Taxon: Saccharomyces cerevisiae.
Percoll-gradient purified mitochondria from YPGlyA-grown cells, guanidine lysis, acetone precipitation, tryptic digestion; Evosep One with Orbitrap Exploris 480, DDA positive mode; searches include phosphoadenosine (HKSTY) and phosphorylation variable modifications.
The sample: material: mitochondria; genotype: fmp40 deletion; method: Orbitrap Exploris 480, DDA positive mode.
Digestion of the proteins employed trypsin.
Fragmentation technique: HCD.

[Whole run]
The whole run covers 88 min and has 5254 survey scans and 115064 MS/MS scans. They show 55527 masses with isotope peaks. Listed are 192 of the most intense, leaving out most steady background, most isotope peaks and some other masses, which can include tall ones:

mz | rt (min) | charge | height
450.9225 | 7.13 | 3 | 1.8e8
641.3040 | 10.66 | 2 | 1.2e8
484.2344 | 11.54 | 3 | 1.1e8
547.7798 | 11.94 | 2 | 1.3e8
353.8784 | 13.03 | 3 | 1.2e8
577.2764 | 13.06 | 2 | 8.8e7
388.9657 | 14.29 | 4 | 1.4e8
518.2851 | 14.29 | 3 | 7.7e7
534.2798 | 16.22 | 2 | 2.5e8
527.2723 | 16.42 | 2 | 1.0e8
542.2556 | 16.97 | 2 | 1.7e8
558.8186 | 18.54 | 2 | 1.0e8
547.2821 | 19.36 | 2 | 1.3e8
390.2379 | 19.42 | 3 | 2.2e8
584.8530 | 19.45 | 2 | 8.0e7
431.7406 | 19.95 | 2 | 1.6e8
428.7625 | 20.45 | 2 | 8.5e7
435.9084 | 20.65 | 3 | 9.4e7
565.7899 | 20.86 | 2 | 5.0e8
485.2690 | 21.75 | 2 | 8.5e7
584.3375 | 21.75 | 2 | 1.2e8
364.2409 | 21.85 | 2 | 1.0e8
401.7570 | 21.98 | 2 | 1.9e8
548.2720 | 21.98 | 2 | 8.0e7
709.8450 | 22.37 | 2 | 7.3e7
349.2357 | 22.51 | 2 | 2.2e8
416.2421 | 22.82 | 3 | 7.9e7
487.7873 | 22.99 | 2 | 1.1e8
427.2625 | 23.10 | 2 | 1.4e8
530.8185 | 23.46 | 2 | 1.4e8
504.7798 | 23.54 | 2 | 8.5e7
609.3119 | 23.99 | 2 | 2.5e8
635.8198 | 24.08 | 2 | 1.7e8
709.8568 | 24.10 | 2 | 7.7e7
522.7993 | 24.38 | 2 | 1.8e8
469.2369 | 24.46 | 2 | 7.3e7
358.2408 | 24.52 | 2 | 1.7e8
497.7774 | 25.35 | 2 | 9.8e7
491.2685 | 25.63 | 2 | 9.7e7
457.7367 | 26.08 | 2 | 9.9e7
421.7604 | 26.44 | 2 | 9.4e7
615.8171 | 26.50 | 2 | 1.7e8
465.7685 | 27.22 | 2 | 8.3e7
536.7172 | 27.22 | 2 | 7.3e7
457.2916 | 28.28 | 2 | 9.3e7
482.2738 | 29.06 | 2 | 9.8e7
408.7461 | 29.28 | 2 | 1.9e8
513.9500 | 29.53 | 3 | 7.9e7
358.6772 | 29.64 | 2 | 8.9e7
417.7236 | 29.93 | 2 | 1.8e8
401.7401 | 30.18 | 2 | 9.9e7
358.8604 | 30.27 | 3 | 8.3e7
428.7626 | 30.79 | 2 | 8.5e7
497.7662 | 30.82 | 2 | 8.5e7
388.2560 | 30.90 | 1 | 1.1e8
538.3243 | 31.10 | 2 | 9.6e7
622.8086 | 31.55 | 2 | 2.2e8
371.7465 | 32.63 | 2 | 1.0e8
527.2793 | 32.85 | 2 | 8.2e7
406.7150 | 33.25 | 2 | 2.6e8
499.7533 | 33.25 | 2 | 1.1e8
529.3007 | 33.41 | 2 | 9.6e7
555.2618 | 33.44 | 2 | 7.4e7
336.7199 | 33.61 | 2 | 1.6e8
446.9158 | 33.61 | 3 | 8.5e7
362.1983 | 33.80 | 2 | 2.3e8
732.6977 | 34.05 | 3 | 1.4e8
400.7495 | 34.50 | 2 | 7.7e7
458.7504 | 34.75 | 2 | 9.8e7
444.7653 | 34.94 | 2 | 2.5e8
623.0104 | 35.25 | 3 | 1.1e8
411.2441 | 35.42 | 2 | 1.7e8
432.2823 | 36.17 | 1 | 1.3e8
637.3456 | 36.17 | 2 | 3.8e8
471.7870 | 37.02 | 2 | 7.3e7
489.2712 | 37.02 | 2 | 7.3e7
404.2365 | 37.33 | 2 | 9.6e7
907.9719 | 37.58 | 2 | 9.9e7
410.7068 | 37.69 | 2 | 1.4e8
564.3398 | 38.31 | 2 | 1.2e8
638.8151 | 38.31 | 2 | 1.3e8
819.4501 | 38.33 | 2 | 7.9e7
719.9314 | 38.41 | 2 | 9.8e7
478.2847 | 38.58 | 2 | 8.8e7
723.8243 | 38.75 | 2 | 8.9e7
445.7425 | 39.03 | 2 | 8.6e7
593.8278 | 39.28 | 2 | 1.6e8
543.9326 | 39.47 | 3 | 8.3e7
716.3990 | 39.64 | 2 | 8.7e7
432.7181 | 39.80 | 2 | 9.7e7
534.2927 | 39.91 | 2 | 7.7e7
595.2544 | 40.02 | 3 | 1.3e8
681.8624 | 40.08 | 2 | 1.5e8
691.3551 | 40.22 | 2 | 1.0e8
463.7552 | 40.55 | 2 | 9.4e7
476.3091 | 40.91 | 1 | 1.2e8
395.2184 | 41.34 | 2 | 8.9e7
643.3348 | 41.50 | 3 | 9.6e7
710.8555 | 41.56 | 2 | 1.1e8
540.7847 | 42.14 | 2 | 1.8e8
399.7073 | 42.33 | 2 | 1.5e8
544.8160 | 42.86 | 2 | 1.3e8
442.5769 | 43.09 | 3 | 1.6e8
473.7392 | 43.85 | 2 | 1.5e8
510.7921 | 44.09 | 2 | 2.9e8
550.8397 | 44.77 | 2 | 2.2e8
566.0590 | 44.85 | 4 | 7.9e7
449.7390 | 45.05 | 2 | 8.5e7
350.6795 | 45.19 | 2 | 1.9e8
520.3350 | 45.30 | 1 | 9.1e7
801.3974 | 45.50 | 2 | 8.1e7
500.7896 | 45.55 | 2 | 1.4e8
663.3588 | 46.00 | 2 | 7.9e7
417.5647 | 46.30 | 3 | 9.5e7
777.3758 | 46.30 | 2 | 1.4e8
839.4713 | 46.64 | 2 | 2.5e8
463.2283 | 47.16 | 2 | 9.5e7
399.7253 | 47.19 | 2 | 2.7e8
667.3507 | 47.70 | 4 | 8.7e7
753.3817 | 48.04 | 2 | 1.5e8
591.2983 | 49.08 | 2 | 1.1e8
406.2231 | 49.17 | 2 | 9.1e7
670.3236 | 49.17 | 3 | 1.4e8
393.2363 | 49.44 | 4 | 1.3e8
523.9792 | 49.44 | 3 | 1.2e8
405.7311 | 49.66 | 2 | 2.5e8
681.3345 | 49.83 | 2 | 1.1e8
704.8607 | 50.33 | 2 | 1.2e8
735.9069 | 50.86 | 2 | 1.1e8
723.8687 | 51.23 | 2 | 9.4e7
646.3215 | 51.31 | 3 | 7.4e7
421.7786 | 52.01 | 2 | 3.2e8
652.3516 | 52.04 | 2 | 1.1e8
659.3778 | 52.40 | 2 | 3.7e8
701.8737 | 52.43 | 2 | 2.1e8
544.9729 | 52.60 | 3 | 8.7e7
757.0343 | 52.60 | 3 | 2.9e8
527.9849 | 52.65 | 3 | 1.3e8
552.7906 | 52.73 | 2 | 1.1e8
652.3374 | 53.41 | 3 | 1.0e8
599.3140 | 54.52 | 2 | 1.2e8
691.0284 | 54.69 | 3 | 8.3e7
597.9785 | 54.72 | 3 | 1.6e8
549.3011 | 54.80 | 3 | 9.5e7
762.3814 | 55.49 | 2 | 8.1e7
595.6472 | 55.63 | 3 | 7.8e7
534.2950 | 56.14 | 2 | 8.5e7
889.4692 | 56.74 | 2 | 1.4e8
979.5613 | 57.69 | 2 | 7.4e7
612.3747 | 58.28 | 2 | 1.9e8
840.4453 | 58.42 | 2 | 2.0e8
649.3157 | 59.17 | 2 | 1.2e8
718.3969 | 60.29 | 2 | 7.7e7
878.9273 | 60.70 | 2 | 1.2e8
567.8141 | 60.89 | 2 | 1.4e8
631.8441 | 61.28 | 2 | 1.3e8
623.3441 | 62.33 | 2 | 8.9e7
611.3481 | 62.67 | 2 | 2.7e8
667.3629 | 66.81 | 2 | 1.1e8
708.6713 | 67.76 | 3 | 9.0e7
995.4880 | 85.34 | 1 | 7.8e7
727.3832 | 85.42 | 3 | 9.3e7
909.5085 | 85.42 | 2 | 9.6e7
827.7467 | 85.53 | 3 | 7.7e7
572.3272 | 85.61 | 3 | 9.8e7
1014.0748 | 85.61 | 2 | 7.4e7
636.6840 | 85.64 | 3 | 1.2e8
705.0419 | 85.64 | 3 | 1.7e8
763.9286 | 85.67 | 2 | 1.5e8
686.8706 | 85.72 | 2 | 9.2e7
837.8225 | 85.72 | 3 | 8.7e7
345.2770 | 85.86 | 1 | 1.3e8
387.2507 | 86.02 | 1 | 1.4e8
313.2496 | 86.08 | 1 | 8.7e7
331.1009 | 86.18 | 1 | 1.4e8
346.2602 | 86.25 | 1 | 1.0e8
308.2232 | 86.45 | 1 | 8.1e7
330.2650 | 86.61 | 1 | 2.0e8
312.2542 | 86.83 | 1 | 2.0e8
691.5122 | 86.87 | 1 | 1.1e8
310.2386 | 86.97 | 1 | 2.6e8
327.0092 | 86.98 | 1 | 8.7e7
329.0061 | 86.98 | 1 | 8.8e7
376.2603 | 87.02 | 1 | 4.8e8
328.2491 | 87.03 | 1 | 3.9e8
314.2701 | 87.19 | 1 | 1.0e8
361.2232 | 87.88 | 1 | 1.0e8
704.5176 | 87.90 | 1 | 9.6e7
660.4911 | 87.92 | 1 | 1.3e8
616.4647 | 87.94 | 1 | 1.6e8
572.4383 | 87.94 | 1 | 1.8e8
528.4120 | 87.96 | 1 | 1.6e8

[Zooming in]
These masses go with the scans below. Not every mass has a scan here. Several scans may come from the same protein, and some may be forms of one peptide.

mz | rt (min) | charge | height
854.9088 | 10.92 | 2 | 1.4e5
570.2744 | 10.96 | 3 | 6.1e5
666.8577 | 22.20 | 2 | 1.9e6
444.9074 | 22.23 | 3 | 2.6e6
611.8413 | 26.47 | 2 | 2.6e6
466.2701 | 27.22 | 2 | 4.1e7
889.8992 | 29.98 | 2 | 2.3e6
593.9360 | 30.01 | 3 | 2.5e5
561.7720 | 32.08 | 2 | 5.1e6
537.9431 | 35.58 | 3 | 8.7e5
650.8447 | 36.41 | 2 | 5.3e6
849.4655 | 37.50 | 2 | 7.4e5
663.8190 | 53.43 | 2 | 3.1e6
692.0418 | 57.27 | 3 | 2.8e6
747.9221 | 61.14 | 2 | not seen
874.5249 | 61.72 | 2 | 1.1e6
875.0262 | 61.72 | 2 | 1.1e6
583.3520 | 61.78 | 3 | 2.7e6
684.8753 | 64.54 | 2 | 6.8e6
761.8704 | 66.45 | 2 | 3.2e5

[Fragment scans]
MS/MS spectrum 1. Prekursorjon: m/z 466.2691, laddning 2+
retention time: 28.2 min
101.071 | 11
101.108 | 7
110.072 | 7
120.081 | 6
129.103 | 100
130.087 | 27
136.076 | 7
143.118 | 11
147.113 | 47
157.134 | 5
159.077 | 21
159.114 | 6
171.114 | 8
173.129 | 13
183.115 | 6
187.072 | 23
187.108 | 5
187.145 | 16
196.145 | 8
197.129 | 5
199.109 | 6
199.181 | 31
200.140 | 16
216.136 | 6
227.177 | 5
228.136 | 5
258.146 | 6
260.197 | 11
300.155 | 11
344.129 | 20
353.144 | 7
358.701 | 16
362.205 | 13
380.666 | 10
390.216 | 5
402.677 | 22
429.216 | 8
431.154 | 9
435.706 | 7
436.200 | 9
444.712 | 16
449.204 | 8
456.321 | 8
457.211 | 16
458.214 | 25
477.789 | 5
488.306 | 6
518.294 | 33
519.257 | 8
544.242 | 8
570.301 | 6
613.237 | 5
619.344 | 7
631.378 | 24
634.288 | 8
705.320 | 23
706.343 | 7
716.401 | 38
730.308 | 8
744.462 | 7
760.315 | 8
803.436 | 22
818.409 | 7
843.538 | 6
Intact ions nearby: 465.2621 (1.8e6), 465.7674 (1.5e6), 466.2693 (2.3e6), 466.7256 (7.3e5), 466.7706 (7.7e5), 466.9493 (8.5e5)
Assigned peaks: y1+ +K 147.113 | y2+ +I 260.197 | y4+ +DI 488.306 | y5+ +M 619.344 | y6+ +P 716.401 | y6++ 358.701 | y7+ +S 803.436 | b2+ +KS 216.136 | y1-H2O+ 129.103 | y1-NH3+ 130.087 | b2-NH3+ 199.109 | a1+ 101.108 | int. PMD 344.129 | int. PMDI 457.211
Best match: KSPMDIIK
Reliability: 0.99
Could also be: nothing close
From: Altered inheritance of mitochondria protein 9, mitochondrial (AIM9, P40053)
Looks chimeric with: DALLGVSQK (2+), giving b2+ 187.072 | b3+ 300.155 | y3+ 362.205 | y5+ 518.294 | y6+ 631.378 | y7+ 744.462

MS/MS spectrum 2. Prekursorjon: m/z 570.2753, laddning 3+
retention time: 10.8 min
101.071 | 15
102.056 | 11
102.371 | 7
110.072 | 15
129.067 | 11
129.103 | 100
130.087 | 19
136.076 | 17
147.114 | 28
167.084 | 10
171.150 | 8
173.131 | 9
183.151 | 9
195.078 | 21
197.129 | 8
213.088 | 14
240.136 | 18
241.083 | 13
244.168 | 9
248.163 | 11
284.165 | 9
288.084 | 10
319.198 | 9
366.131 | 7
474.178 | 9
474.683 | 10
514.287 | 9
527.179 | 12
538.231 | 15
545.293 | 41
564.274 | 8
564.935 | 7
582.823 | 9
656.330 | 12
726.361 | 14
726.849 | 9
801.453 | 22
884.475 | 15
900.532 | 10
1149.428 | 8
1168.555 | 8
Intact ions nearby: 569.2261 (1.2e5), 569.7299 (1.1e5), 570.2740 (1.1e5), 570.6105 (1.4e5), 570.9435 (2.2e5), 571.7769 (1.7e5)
Assigned peaks: y1+ +K 147.114 | y2+ +T 248.163 | y3+ +A 319.198 | y5+ +PE 545.293 | y7+ +KQ 801.453 | y8+ +V 900.532 | y10++ +YT 582.823 | y13++ +N(deam)GD 726.361 | y1-H2O+ 129.103 | y1-NH3+ 130.087 | y6-NH3+ 656.330 | b2-NH3+ 241.083 | b5-H2O+ 527.179 | a1+ 101.071 | precursor-H2O+++ 564.274 | int. N(deam)GD 288.084 | imm. E 102.056 | imm. Y 136.076
Best match: QEN(deam)GDYTVKQPEATK
Reliability: 0.90
Could also be: nothing close
From: Altered inheritance of mitochondria protein 9, mitochondrial (AIM9, P40053)

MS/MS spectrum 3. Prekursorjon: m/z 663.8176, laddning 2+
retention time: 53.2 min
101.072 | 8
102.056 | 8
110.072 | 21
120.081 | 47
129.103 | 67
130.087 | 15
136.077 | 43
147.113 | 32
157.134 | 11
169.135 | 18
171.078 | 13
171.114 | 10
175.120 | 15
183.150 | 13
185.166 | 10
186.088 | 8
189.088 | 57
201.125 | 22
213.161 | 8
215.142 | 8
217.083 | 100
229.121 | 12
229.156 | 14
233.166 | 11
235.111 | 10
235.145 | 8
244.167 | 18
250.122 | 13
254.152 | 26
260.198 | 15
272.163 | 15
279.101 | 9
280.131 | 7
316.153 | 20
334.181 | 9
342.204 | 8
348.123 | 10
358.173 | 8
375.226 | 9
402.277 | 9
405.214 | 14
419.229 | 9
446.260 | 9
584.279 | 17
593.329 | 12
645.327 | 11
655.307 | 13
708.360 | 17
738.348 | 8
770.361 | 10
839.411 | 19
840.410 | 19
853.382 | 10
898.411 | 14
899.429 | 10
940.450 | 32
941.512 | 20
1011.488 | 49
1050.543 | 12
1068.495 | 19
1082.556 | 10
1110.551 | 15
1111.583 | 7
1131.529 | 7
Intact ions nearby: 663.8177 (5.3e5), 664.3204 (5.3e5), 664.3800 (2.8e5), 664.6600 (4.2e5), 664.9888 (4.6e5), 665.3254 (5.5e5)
Assigned peaks: y1+ +K 147.113 | y2+ +L 260.198 | y3+ +D 375.226 | y4+ +A 446.260 | y5+ +F 593.329 | y6+ +D 708.360 | y8+ +TM 940.450 | y9+ +A 1011.488 | y10+ +V 1110.551 | b2+ +SE 217.083 | b3+ +V 316.153 | y1-H2O+ 129.103 | y1-NH3+ 130.087 | a2+ 189.088 | precursor-NH3++ 655.307 | int. VA 171.114 | int. EV-CO 201.125 | int. EV 229.121 | int. VAT-H2O 254.152 | int. VAT 272.163 | int. TMD 348.123 | imm. E 102.056 | imm. F 120.081
Best match: SEVATMDFADLK
Reliability: 0.99
Could also be: nothing close
From: Altered inheritance of mitochondria protein 9, mitochondrial (AIM9, P40053)

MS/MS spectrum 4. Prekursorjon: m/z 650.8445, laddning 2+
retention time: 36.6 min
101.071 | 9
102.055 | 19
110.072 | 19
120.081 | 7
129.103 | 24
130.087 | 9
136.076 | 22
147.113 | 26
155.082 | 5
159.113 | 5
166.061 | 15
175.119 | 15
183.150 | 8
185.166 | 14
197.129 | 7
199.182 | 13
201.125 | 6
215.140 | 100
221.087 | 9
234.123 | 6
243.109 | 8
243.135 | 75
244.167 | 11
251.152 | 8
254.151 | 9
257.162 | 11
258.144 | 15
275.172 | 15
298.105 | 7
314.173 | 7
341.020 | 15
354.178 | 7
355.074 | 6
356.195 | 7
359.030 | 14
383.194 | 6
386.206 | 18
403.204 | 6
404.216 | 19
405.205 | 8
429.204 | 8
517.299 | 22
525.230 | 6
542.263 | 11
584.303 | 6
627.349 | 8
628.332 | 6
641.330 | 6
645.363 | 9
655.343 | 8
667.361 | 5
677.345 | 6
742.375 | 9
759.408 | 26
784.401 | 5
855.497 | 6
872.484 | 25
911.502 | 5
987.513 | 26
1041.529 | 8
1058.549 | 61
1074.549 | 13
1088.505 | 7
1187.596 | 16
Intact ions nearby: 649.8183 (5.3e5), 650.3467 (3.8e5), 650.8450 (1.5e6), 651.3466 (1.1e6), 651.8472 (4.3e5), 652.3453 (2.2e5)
Assigned peaks: y1+ +K 147.113 | y2+ +Q 275.172 | y3+ +E 404.216 | y4+ +L 517.299 | y5+ +Q 645.363 | y6+ +N 759.408 | y7+ +L 872.484 | y8+ +D 987.513 | y9+ +A 1058.549 | y10+ +E 1187.596 | b2+ +LE 243.135 | b3+ +A 314.173 | b4+ +D 429.204 | y1-H2O+ 129.103 | y1-NH3+ 130.087 | y2-H2O+ 257.162 | y2-NH3+ 258.144 | y3-H2O+ 386.206 | y5-H2O+ 627.349 | y5-NH3+ 628.332 | y6-NH3+ 742.375 | y9-NH3+ 1041.529 | a2+ 215.140 | int. NQ 243.109 | int. LNQ 356.195 | imm. Q 101.071 | imm. E 102.055
Best match: LEADLNQLEQK
Reliability: 0.99
Could also be: nothing close
From: Mitochondrial inner membrane i-AAA protease supercomplex subunit MGR3 (MGR3, Q04472)

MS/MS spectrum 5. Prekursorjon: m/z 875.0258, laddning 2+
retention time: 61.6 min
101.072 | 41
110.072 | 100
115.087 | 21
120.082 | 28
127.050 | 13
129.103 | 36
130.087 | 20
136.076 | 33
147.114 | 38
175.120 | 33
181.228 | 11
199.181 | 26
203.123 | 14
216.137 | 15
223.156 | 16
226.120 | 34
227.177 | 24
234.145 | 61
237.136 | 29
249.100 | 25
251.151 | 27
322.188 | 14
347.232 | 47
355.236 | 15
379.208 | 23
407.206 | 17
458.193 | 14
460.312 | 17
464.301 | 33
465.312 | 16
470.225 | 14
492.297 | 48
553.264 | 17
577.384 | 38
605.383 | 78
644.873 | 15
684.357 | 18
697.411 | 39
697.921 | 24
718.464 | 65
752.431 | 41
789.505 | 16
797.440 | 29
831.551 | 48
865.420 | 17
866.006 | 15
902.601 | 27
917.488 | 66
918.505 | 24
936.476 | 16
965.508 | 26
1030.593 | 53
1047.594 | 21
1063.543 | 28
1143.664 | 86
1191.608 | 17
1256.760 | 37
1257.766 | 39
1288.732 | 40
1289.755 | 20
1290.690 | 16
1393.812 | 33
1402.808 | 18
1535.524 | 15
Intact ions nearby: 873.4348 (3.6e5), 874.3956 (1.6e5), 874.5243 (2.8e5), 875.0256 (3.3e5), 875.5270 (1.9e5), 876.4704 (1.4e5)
Assigned peaks: y1+ +K 147.114 | y2+ +S 234.145 | y3+ +L 347.232 | y4+ +I 460.312 | y8+ 917.488 | y9+ +L 1030.593 | y10+ +L 1143.664 | y11+ +L 1256.760 | y12+ +H 1393.812 | y12++ 697.411 | b2+ +LL 227.177 | b3+ +Q 355.236 | b4+ +H 492.297 | b5+ +L 605.383 | b6+ +L 718.464 | b7+ +L 831.551 | b8+ +A 902.601 | b11+ +QEE 1288.732 | b11++ 644.873 | y1-H2O+ 129.103 | y1-NH3+ 130.087 | y2-H2O+ 216.137 | y13-H2O++ 752.431 | a2+ 199.181 | a4+ 464.301 | a5+ 577.384 | precursor-NH3++ 866.006 | int. HL-CO 223.156 | int. HL 251.151 | int. AQEE 458.193 | imm. Q 101.072 | imm. H 110.072 | y11+ isotope 1257.766
Best match: LLQHLLLAQEEILSK via the M+1 peak
Reliability: 0.99
Could also be: nothing close
From: Mitochondrial inner membrane i-AAA protease supercomplex subunit MGR3 (MGR3, Q04472)

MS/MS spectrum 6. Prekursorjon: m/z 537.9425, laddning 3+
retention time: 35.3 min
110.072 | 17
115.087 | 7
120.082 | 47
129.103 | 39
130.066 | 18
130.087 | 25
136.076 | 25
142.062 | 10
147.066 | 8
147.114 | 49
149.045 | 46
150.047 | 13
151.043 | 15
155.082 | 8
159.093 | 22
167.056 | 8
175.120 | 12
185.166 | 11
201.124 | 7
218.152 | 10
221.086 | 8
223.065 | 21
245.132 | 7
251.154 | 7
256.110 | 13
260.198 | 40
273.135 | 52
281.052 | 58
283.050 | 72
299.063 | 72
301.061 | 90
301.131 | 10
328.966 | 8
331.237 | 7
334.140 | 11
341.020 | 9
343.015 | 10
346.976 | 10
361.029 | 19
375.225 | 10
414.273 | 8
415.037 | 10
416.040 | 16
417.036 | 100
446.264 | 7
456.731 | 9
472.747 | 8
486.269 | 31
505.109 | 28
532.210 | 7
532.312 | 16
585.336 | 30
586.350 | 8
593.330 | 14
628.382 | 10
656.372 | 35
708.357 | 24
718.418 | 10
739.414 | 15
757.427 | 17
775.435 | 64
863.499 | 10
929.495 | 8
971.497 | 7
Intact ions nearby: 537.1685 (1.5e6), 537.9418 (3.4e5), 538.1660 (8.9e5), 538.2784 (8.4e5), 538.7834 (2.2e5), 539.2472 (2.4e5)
Relative to scan 3, the neutral mass is about 285.19 Da heavier. Shared peaks include scan 3's y1+, y2+, y3+, y4+, y5+ and y6+.
Assigned peaks: y1+ +K 147.114 | y2+ +L 260.198 | y3+ +D 375.225 | y4+ +A 446.264 | y5+ +F 593.330 | y6+ +D 708.357 | b4+ 486.269 | b5+ +V 585.336 | b6+ +A 656.372 | b7+ +T 757.427 | y1-H2O+ 129.103 | y1-NH3+ 130.087 | b7-H2O+ 739.414 | a6+ 628.382 | int. DFA 334.140 | imm. F 120.082
Best match: IRSEVATM(ox)DFADLK
Reliability: 0.99
Could also be: nothing close
From: Altered inheritance of mitochondria protein 9, mitochondrial (AIM9, P40053)

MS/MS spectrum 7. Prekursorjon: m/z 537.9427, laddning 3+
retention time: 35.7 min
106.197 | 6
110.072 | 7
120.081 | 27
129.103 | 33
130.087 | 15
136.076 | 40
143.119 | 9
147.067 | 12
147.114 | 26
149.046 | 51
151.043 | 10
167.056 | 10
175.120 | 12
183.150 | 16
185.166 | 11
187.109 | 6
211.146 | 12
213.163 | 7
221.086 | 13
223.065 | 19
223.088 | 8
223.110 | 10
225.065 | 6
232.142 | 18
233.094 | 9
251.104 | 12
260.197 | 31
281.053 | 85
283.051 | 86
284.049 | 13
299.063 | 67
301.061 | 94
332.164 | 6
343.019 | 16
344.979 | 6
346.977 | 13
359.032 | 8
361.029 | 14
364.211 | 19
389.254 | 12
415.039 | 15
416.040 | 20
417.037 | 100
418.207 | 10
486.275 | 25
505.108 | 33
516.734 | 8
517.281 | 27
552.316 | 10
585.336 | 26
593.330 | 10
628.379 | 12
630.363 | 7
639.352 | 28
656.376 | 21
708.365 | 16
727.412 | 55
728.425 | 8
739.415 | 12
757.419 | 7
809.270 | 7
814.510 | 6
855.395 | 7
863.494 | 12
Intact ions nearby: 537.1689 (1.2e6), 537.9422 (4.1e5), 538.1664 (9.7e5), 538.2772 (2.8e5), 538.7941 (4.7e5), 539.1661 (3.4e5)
Same precursor as scan 6 and at about the same time. The peaks in common include that scan's b4+, b5+, b6+, b7+, y1+, y2+, y5+ and y6+.
Assigned peaks: y1+ +K 147.114 | y2+ +L 260.197 | y5+ +FAD 593.330 | y6+ +D 708.365 | y7+ +M(ox) 855.395 | b4+ 486.275 | b5+ +V 585.336 | b6+ +A 656.376 | b7+ +T 757.419 | y1-H2O+ 129.103 | y1-NH3+ 130.087 | b6-NH3+ 639.352 | b7-H2O+ 739.415 | a6+ 628.379 | imm. F 120.081
Best match: IRSEVATM(ox)DFADLK
Reliability: 0.99
Could also be: nothing close
From: Altered inheritance of mitochondria protein 9, mitochondrial (AIM9, P40053)

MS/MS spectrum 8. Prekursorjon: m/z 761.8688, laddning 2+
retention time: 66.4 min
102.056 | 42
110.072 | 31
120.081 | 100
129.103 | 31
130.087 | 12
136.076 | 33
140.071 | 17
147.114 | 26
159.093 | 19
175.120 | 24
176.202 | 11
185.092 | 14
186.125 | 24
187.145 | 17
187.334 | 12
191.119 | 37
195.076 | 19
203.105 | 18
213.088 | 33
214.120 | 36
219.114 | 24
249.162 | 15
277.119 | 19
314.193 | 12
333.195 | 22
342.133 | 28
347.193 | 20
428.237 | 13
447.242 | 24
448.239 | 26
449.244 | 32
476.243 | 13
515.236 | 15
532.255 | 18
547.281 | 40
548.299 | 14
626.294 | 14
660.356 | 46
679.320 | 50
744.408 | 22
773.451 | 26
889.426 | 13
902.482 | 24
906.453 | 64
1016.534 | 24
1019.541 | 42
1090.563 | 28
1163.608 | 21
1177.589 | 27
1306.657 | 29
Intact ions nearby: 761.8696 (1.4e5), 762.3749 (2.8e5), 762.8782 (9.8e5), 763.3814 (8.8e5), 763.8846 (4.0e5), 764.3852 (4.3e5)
Assigned peaks: y1+ +K 147.114 | y3+ +AE 347.193 | y4+ +E 476.243 | y5+ +A 547.281 | y6+ +L 660.356 | y7+ +L 773.451 | y8+ +E 902.482 | y9+ +N 1016.534 | y10+ +F 1163.608 | y1-H2O+ 129.103 | y1-NH3+ 130.087 | b2-H2O+ 213.088 | b3-H2O+ 342.133 | a1+ 102.056 | a2+ 203.105 | imm. F 120.081
Best match: ETEFNELLAEAEK
Reliability: 0.99
Could also be: nothing close
From: Mitochondrial inner membrane i-AAA protease supercomplex subunit MGR3 (MGR3, Q04472)

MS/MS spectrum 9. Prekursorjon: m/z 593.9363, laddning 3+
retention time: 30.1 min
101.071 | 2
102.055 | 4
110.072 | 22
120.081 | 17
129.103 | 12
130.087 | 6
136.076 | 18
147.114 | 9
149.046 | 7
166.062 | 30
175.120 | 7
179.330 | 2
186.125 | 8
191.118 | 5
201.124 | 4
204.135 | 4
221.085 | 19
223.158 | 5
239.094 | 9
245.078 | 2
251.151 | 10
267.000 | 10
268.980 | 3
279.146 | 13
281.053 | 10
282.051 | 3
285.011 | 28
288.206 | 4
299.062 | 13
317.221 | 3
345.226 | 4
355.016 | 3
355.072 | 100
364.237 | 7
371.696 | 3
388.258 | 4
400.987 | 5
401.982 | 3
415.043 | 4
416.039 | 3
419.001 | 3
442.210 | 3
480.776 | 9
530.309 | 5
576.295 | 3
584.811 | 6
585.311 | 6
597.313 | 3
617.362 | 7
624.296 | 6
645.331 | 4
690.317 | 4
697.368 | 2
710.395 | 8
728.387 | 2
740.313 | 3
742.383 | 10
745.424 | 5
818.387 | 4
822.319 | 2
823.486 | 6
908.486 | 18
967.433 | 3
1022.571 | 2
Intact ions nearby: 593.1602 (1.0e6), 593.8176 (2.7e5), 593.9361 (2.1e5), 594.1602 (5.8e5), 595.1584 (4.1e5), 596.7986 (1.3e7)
Assigned peaks: y1+ +R 175.120 | y4+ +LQN 530.309 | y5+ +D 645.331 | y6+ +P 742.383 | y6++ 371.696 | b2+ +ED 245.078 | b7+ 822.319 | a1+ 102.055 | imm. Q 101.071 | imm. Y 136.076
Best match: EDIYDGETNPDLQNR via the M+1 peak
Reliability: 0.80
Could also be: another sequence or form (confidence 0.20)
From: Altered inheritance of mitochondria protein 9, mitochondrial (AIM9, P40053), if the peptide is right

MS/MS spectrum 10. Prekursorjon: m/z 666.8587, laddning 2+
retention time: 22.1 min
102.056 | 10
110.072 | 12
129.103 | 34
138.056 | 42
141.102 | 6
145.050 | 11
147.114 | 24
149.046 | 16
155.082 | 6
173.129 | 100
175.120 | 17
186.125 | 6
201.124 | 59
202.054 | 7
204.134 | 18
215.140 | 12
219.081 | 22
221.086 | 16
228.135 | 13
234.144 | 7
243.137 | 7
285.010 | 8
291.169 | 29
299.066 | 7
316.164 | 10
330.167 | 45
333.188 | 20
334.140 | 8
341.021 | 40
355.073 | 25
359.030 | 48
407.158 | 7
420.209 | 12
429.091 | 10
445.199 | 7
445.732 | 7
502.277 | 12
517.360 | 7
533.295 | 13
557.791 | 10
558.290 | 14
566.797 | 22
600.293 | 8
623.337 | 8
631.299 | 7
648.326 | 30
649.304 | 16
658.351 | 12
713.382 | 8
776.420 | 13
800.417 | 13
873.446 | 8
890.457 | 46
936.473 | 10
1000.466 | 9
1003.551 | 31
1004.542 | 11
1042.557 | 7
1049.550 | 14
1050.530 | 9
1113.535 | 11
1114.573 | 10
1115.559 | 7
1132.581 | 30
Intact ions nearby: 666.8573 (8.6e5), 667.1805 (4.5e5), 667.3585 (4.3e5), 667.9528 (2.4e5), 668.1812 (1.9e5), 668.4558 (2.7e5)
Assigned peaks: y1+ +K 147.114 | y2+ +G 204.134 | y3+ +S 291.169 | y4+ +E 420.209 | y5+ +I 533.295 | y6+ +D 648.326 | y7+ +K 776.420 | y8+ +N 890.457 | y8++ 445.732 | y9+ +I 1003.551 | y9++ 502.277 | y10+ +E 1132.581 | y10++ 566.797 | y11++ +L 623.337 | b2+ +SL 201.124 | b3+ +E 330.167 | b7+ 800.417 | b9+ +IE 1042.557 | y1-H2O+ 129.103 | y2-H2O+ 186.125 | y6-NH3+ 631.299 | y8-NH3+ 873.446 | y10-H2O+ 1114.573 | y10-NH3+ 1115.559 | y10-H2O++ 557.791 | y10-NH3++ 558.290 | a2+ 173.129 | precursor-NH3++ 658.351 | int. LE-CO 215.140 | int. IN 228.135 | int. LE 243.137 | imm. E 102.056
Best match: SLEINKDIESGK
Reliability: 0.99
Could also be: nothing close
From: Mitochondrial inner membrane i-AAA protease supercomplex subunit MGR3 (MGR3, Q04472)

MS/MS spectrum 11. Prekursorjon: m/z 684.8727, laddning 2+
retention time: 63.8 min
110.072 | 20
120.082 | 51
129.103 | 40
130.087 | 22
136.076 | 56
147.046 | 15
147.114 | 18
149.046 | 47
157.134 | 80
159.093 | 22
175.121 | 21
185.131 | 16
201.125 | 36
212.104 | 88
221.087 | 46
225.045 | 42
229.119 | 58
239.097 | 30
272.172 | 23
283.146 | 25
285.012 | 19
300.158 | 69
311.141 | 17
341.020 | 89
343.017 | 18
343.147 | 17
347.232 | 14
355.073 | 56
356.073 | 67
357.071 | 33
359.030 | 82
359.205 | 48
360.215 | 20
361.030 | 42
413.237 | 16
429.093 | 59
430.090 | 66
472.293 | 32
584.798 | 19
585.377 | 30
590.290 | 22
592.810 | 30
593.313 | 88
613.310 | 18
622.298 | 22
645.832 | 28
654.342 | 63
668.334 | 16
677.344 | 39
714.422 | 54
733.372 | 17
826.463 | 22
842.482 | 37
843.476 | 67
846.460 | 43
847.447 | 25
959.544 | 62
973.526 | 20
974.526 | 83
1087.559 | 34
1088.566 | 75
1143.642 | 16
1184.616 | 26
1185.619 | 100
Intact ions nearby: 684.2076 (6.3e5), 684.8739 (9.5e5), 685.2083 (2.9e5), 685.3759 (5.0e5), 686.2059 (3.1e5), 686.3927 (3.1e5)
Assigned peaks: y1+ +R 175.121 | y2+ +P 272.172 | y3+ +S 359.205 | y4+ +L 472.293 | y5+ +L 585.377 | y6+ +E 714.422 | y7+ +Q 842.482 | y8+ +M 973.526 | y9+ +N 1087.559 | y10+ +P 1184.616 | y10++ 592.810 | b2+ +AI 185.131 | y7-NH3++ 413.237 | a2+ 157.134
Best match: AIPNMQELLSPR
Reliability: 0.99
Could also be: nothing close
From: Altered inheritance of mitochondria protein 9, mitochondrial (AIM9, P40053)

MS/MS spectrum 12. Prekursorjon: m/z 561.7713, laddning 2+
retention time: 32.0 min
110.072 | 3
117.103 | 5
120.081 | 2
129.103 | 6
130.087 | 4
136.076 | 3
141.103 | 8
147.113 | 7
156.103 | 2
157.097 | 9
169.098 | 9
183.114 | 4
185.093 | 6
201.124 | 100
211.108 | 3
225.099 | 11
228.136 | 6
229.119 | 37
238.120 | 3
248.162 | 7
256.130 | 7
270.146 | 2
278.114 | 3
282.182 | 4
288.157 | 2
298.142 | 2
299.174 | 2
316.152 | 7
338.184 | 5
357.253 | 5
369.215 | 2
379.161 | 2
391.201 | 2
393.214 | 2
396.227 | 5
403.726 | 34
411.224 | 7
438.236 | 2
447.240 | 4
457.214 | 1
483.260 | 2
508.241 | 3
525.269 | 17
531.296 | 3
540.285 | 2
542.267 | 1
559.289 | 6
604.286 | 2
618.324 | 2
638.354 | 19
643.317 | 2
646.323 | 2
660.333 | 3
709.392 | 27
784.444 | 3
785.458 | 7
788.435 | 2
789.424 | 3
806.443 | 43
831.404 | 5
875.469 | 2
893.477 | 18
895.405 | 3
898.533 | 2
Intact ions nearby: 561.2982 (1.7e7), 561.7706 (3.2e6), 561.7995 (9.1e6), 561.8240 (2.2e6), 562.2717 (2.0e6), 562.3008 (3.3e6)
Assigned peaks: y1+ +K 147.113 | y3+ +M(ox)Y 457.214 | y4+ +F 604.286 | y6+ +YQ 895.405 | b2+ +VQ 228.136 | b3+ +Y 391.201 | y1-H2O+ 129.103 | y1-NH3+ 130.087 | y3-CH4SO+ 393.214 | y4-CH4SO+ 540.285 | y6-CH4SO+ 831.404 | b2-NH3+ 211.108 | imm. F 120.081 | imm. Y 136.076
Best match: VQYQFM(ox)YK
Reliability: 0.90
Could also be: nothing close
From: Altered inheritance of mitochondria protein 9, mitochondrial (AIM9, P40053)

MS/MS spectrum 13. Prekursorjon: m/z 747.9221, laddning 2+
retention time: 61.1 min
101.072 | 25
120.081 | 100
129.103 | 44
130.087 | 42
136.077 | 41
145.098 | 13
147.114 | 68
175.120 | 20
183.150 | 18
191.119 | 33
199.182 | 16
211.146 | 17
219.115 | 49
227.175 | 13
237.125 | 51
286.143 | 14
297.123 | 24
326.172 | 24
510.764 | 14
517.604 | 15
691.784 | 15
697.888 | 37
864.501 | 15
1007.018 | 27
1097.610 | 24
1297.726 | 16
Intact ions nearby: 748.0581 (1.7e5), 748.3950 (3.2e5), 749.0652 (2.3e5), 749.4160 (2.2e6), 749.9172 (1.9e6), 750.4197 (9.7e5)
Assigned peaks: none made
Best match: no confident match

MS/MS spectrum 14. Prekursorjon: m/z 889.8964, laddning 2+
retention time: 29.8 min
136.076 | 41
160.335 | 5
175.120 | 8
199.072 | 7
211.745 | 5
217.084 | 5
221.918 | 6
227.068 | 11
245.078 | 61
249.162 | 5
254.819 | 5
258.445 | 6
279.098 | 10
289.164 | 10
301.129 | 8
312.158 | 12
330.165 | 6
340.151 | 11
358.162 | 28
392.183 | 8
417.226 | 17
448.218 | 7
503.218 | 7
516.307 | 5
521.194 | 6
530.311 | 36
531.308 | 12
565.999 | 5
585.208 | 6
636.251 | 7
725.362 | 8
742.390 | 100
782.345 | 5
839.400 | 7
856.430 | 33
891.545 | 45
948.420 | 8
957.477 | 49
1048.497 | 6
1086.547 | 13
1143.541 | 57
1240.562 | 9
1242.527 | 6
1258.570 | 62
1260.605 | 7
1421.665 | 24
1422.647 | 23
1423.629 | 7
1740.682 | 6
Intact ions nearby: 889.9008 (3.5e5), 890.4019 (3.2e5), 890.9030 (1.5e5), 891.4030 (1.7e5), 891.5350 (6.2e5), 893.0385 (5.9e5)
Assigned peaks: y1+ +R 175.120 | y2+ +N 289.164 | y3+ +Q 417.226 | y4+ +L 530.311 | y6+ +PD 742.390 | y7+ +N 856.430 | y8+ +T 957.477 | y10+ +GE 1143.541 | y11+ +D 1258.570 | b2+ +ED 245.078 | b3+ +I 358.162 | b5+ +YD 636.251 | y6-NH3+ 725.362 | y7-NH3+ 839.400 | y11-H2O+ 1240.562 | b2-H2O+ 227.068 | b3-H2O+ 340.151 | b4-H2O+ 503.218 | a2+ 217.084 | a3+ 330.165 | int. YD 279.098 | int. DIY 392.183 | imm. Y 136.076
Best match: EDIYDGETNPDLQNR
Reliability: 0.99
Could also be: nothing close
From: Altered inheritance of mitochondria protein 9, mitochondrial (AIM9, P40053)

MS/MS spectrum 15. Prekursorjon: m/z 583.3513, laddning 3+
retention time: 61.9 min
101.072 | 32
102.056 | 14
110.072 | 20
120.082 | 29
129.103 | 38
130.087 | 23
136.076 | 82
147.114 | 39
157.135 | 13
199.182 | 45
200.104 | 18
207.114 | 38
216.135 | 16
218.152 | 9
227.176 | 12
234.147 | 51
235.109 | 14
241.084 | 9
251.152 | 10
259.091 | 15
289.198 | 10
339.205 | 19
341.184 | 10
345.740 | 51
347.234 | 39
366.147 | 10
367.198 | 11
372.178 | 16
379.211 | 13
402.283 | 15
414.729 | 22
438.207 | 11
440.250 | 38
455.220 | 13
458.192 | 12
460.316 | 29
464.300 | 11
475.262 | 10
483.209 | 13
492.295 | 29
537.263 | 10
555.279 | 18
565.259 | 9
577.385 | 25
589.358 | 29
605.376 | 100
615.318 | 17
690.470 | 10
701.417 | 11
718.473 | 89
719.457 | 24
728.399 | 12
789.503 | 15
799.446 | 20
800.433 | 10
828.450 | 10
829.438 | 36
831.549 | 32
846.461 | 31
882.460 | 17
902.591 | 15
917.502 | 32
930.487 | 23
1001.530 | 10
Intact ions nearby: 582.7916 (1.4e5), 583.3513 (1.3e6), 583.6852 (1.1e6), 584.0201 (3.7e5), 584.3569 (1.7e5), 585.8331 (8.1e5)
Assigned peaks: y1+ +K 147.114 | y2+ +S 234.147 | y3+ +L 347.234 | y4+ +I 460.316 | y5+ +E 589.358 | y7+ +QE 846.461 | y8+ +A 917.502 | b2+ +LL 227.176 | b4+ +QH 492.295 | b5+ +L 605.376 | b6+ +L 718.473 | b7+ +L 831.549 | b8+ +A 902.591 | b12++ 701.417 | y1-H2O+ 129.103 | y1-NH3+ 130.087 | y2-H2O+ 216.135 | y7-H2O+ 828.450 | y7-NH3+ 829.438 | y7-H2O++ 414.729 | b4-NH3+ 475.262 | a2+ 199.182 | a4+ 464.300 | a5+ 577.385 | a6+ 690.470 | int. AQ 200.104 | int. HL 251.152 | int. EEI 372.178 | int. LQH 379.211 | int. AQEE 458.192 | imm. Q 101.072 | imm. E 102.056 | imm. H 110.072
Best match: LLQHLLLAQEEILSK
Reliability: 0.99
Could also be: nothing close
From: Mitochondrial inner membrane i-AAA protease supercomplex subunit MGR3 (MGR3, Q04472)

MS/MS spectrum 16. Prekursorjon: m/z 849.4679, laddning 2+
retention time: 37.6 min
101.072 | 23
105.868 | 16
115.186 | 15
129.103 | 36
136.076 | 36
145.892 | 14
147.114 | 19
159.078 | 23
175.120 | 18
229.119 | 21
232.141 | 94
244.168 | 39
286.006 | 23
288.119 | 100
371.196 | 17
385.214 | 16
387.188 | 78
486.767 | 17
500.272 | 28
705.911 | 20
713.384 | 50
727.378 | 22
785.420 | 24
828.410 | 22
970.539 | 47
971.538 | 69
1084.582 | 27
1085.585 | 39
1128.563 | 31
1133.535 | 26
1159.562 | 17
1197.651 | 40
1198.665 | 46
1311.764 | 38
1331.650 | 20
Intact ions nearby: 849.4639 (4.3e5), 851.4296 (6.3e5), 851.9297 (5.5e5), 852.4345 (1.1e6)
Assigned peaks: none made
Best match: unknown

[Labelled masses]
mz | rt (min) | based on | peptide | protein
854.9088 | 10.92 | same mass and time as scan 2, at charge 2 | QEN(deam)GDYTVKQPEATK | AIM9
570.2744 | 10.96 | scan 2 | QEN(deam)GDYTVKQPEATK | AIM9
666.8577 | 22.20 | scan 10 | SLEINKDIESGK | MGR3
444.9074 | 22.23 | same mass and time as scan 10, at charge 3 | SLEINKDIESGK | MGR3
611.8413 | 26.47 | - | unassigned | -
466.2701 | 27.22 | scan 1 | KSPMDIIK | AIM9
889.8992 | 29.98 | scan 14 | EDIYDGETNPDLQNR | AIM9
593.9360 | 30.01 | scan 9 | EDIYDGETNPDLQNR via the M+1 peak (uncertain) | AIM9, if the peptide is right
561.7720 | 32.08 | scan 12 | VQYQFM(ox)YK | AIM9
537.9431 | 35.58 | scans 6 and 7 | IRSEVATM(ox)DFADLK | AIM9
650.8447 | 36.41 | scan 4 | LEADLNQLEQK | MGR3
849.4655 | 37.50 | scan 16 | unassigned | -
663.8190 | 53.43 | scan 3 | SEVATMDFADLK | AIM9
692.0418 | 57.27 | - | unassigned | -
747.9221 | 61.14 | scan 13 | unassigned | -
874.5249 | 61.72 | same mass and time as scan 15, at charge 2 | LLQHLLLAQEEILSK | MGR3
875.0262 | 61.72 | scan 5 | LLQHLLLAQEEILSK via the M+1 peak | MGR3
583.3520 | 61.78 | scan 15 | LLQHLLLAQEEILSK | MGR3
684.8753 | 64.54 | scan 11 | AIPNMQELLSPR | AIM9
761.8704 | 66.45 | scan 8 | ETEFNELLAEAEK | MGR3

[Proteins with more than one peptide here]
- Scans 1, 2, 3, 6, 7, 11, 12 and 14: 7 peptides of Altered inheritance of mitochondria protein 9, mitochondrial (AIM9, P40053). These scans cover residues 184-197, 291-305, 339-346, 401-412, 480-487 and 613-627 of its 627 residues. Scan 9 may belong here too.
- Scans 4, 5, 8, 10 and 15: 4 peptides of Mitochondrial inner membrane i-AAA protease supercomplex subunit MGR3 (MGR3, Q04472). These scans cover residues 213-224, 227-241, 364-374 and 472-484 of its 501 residues.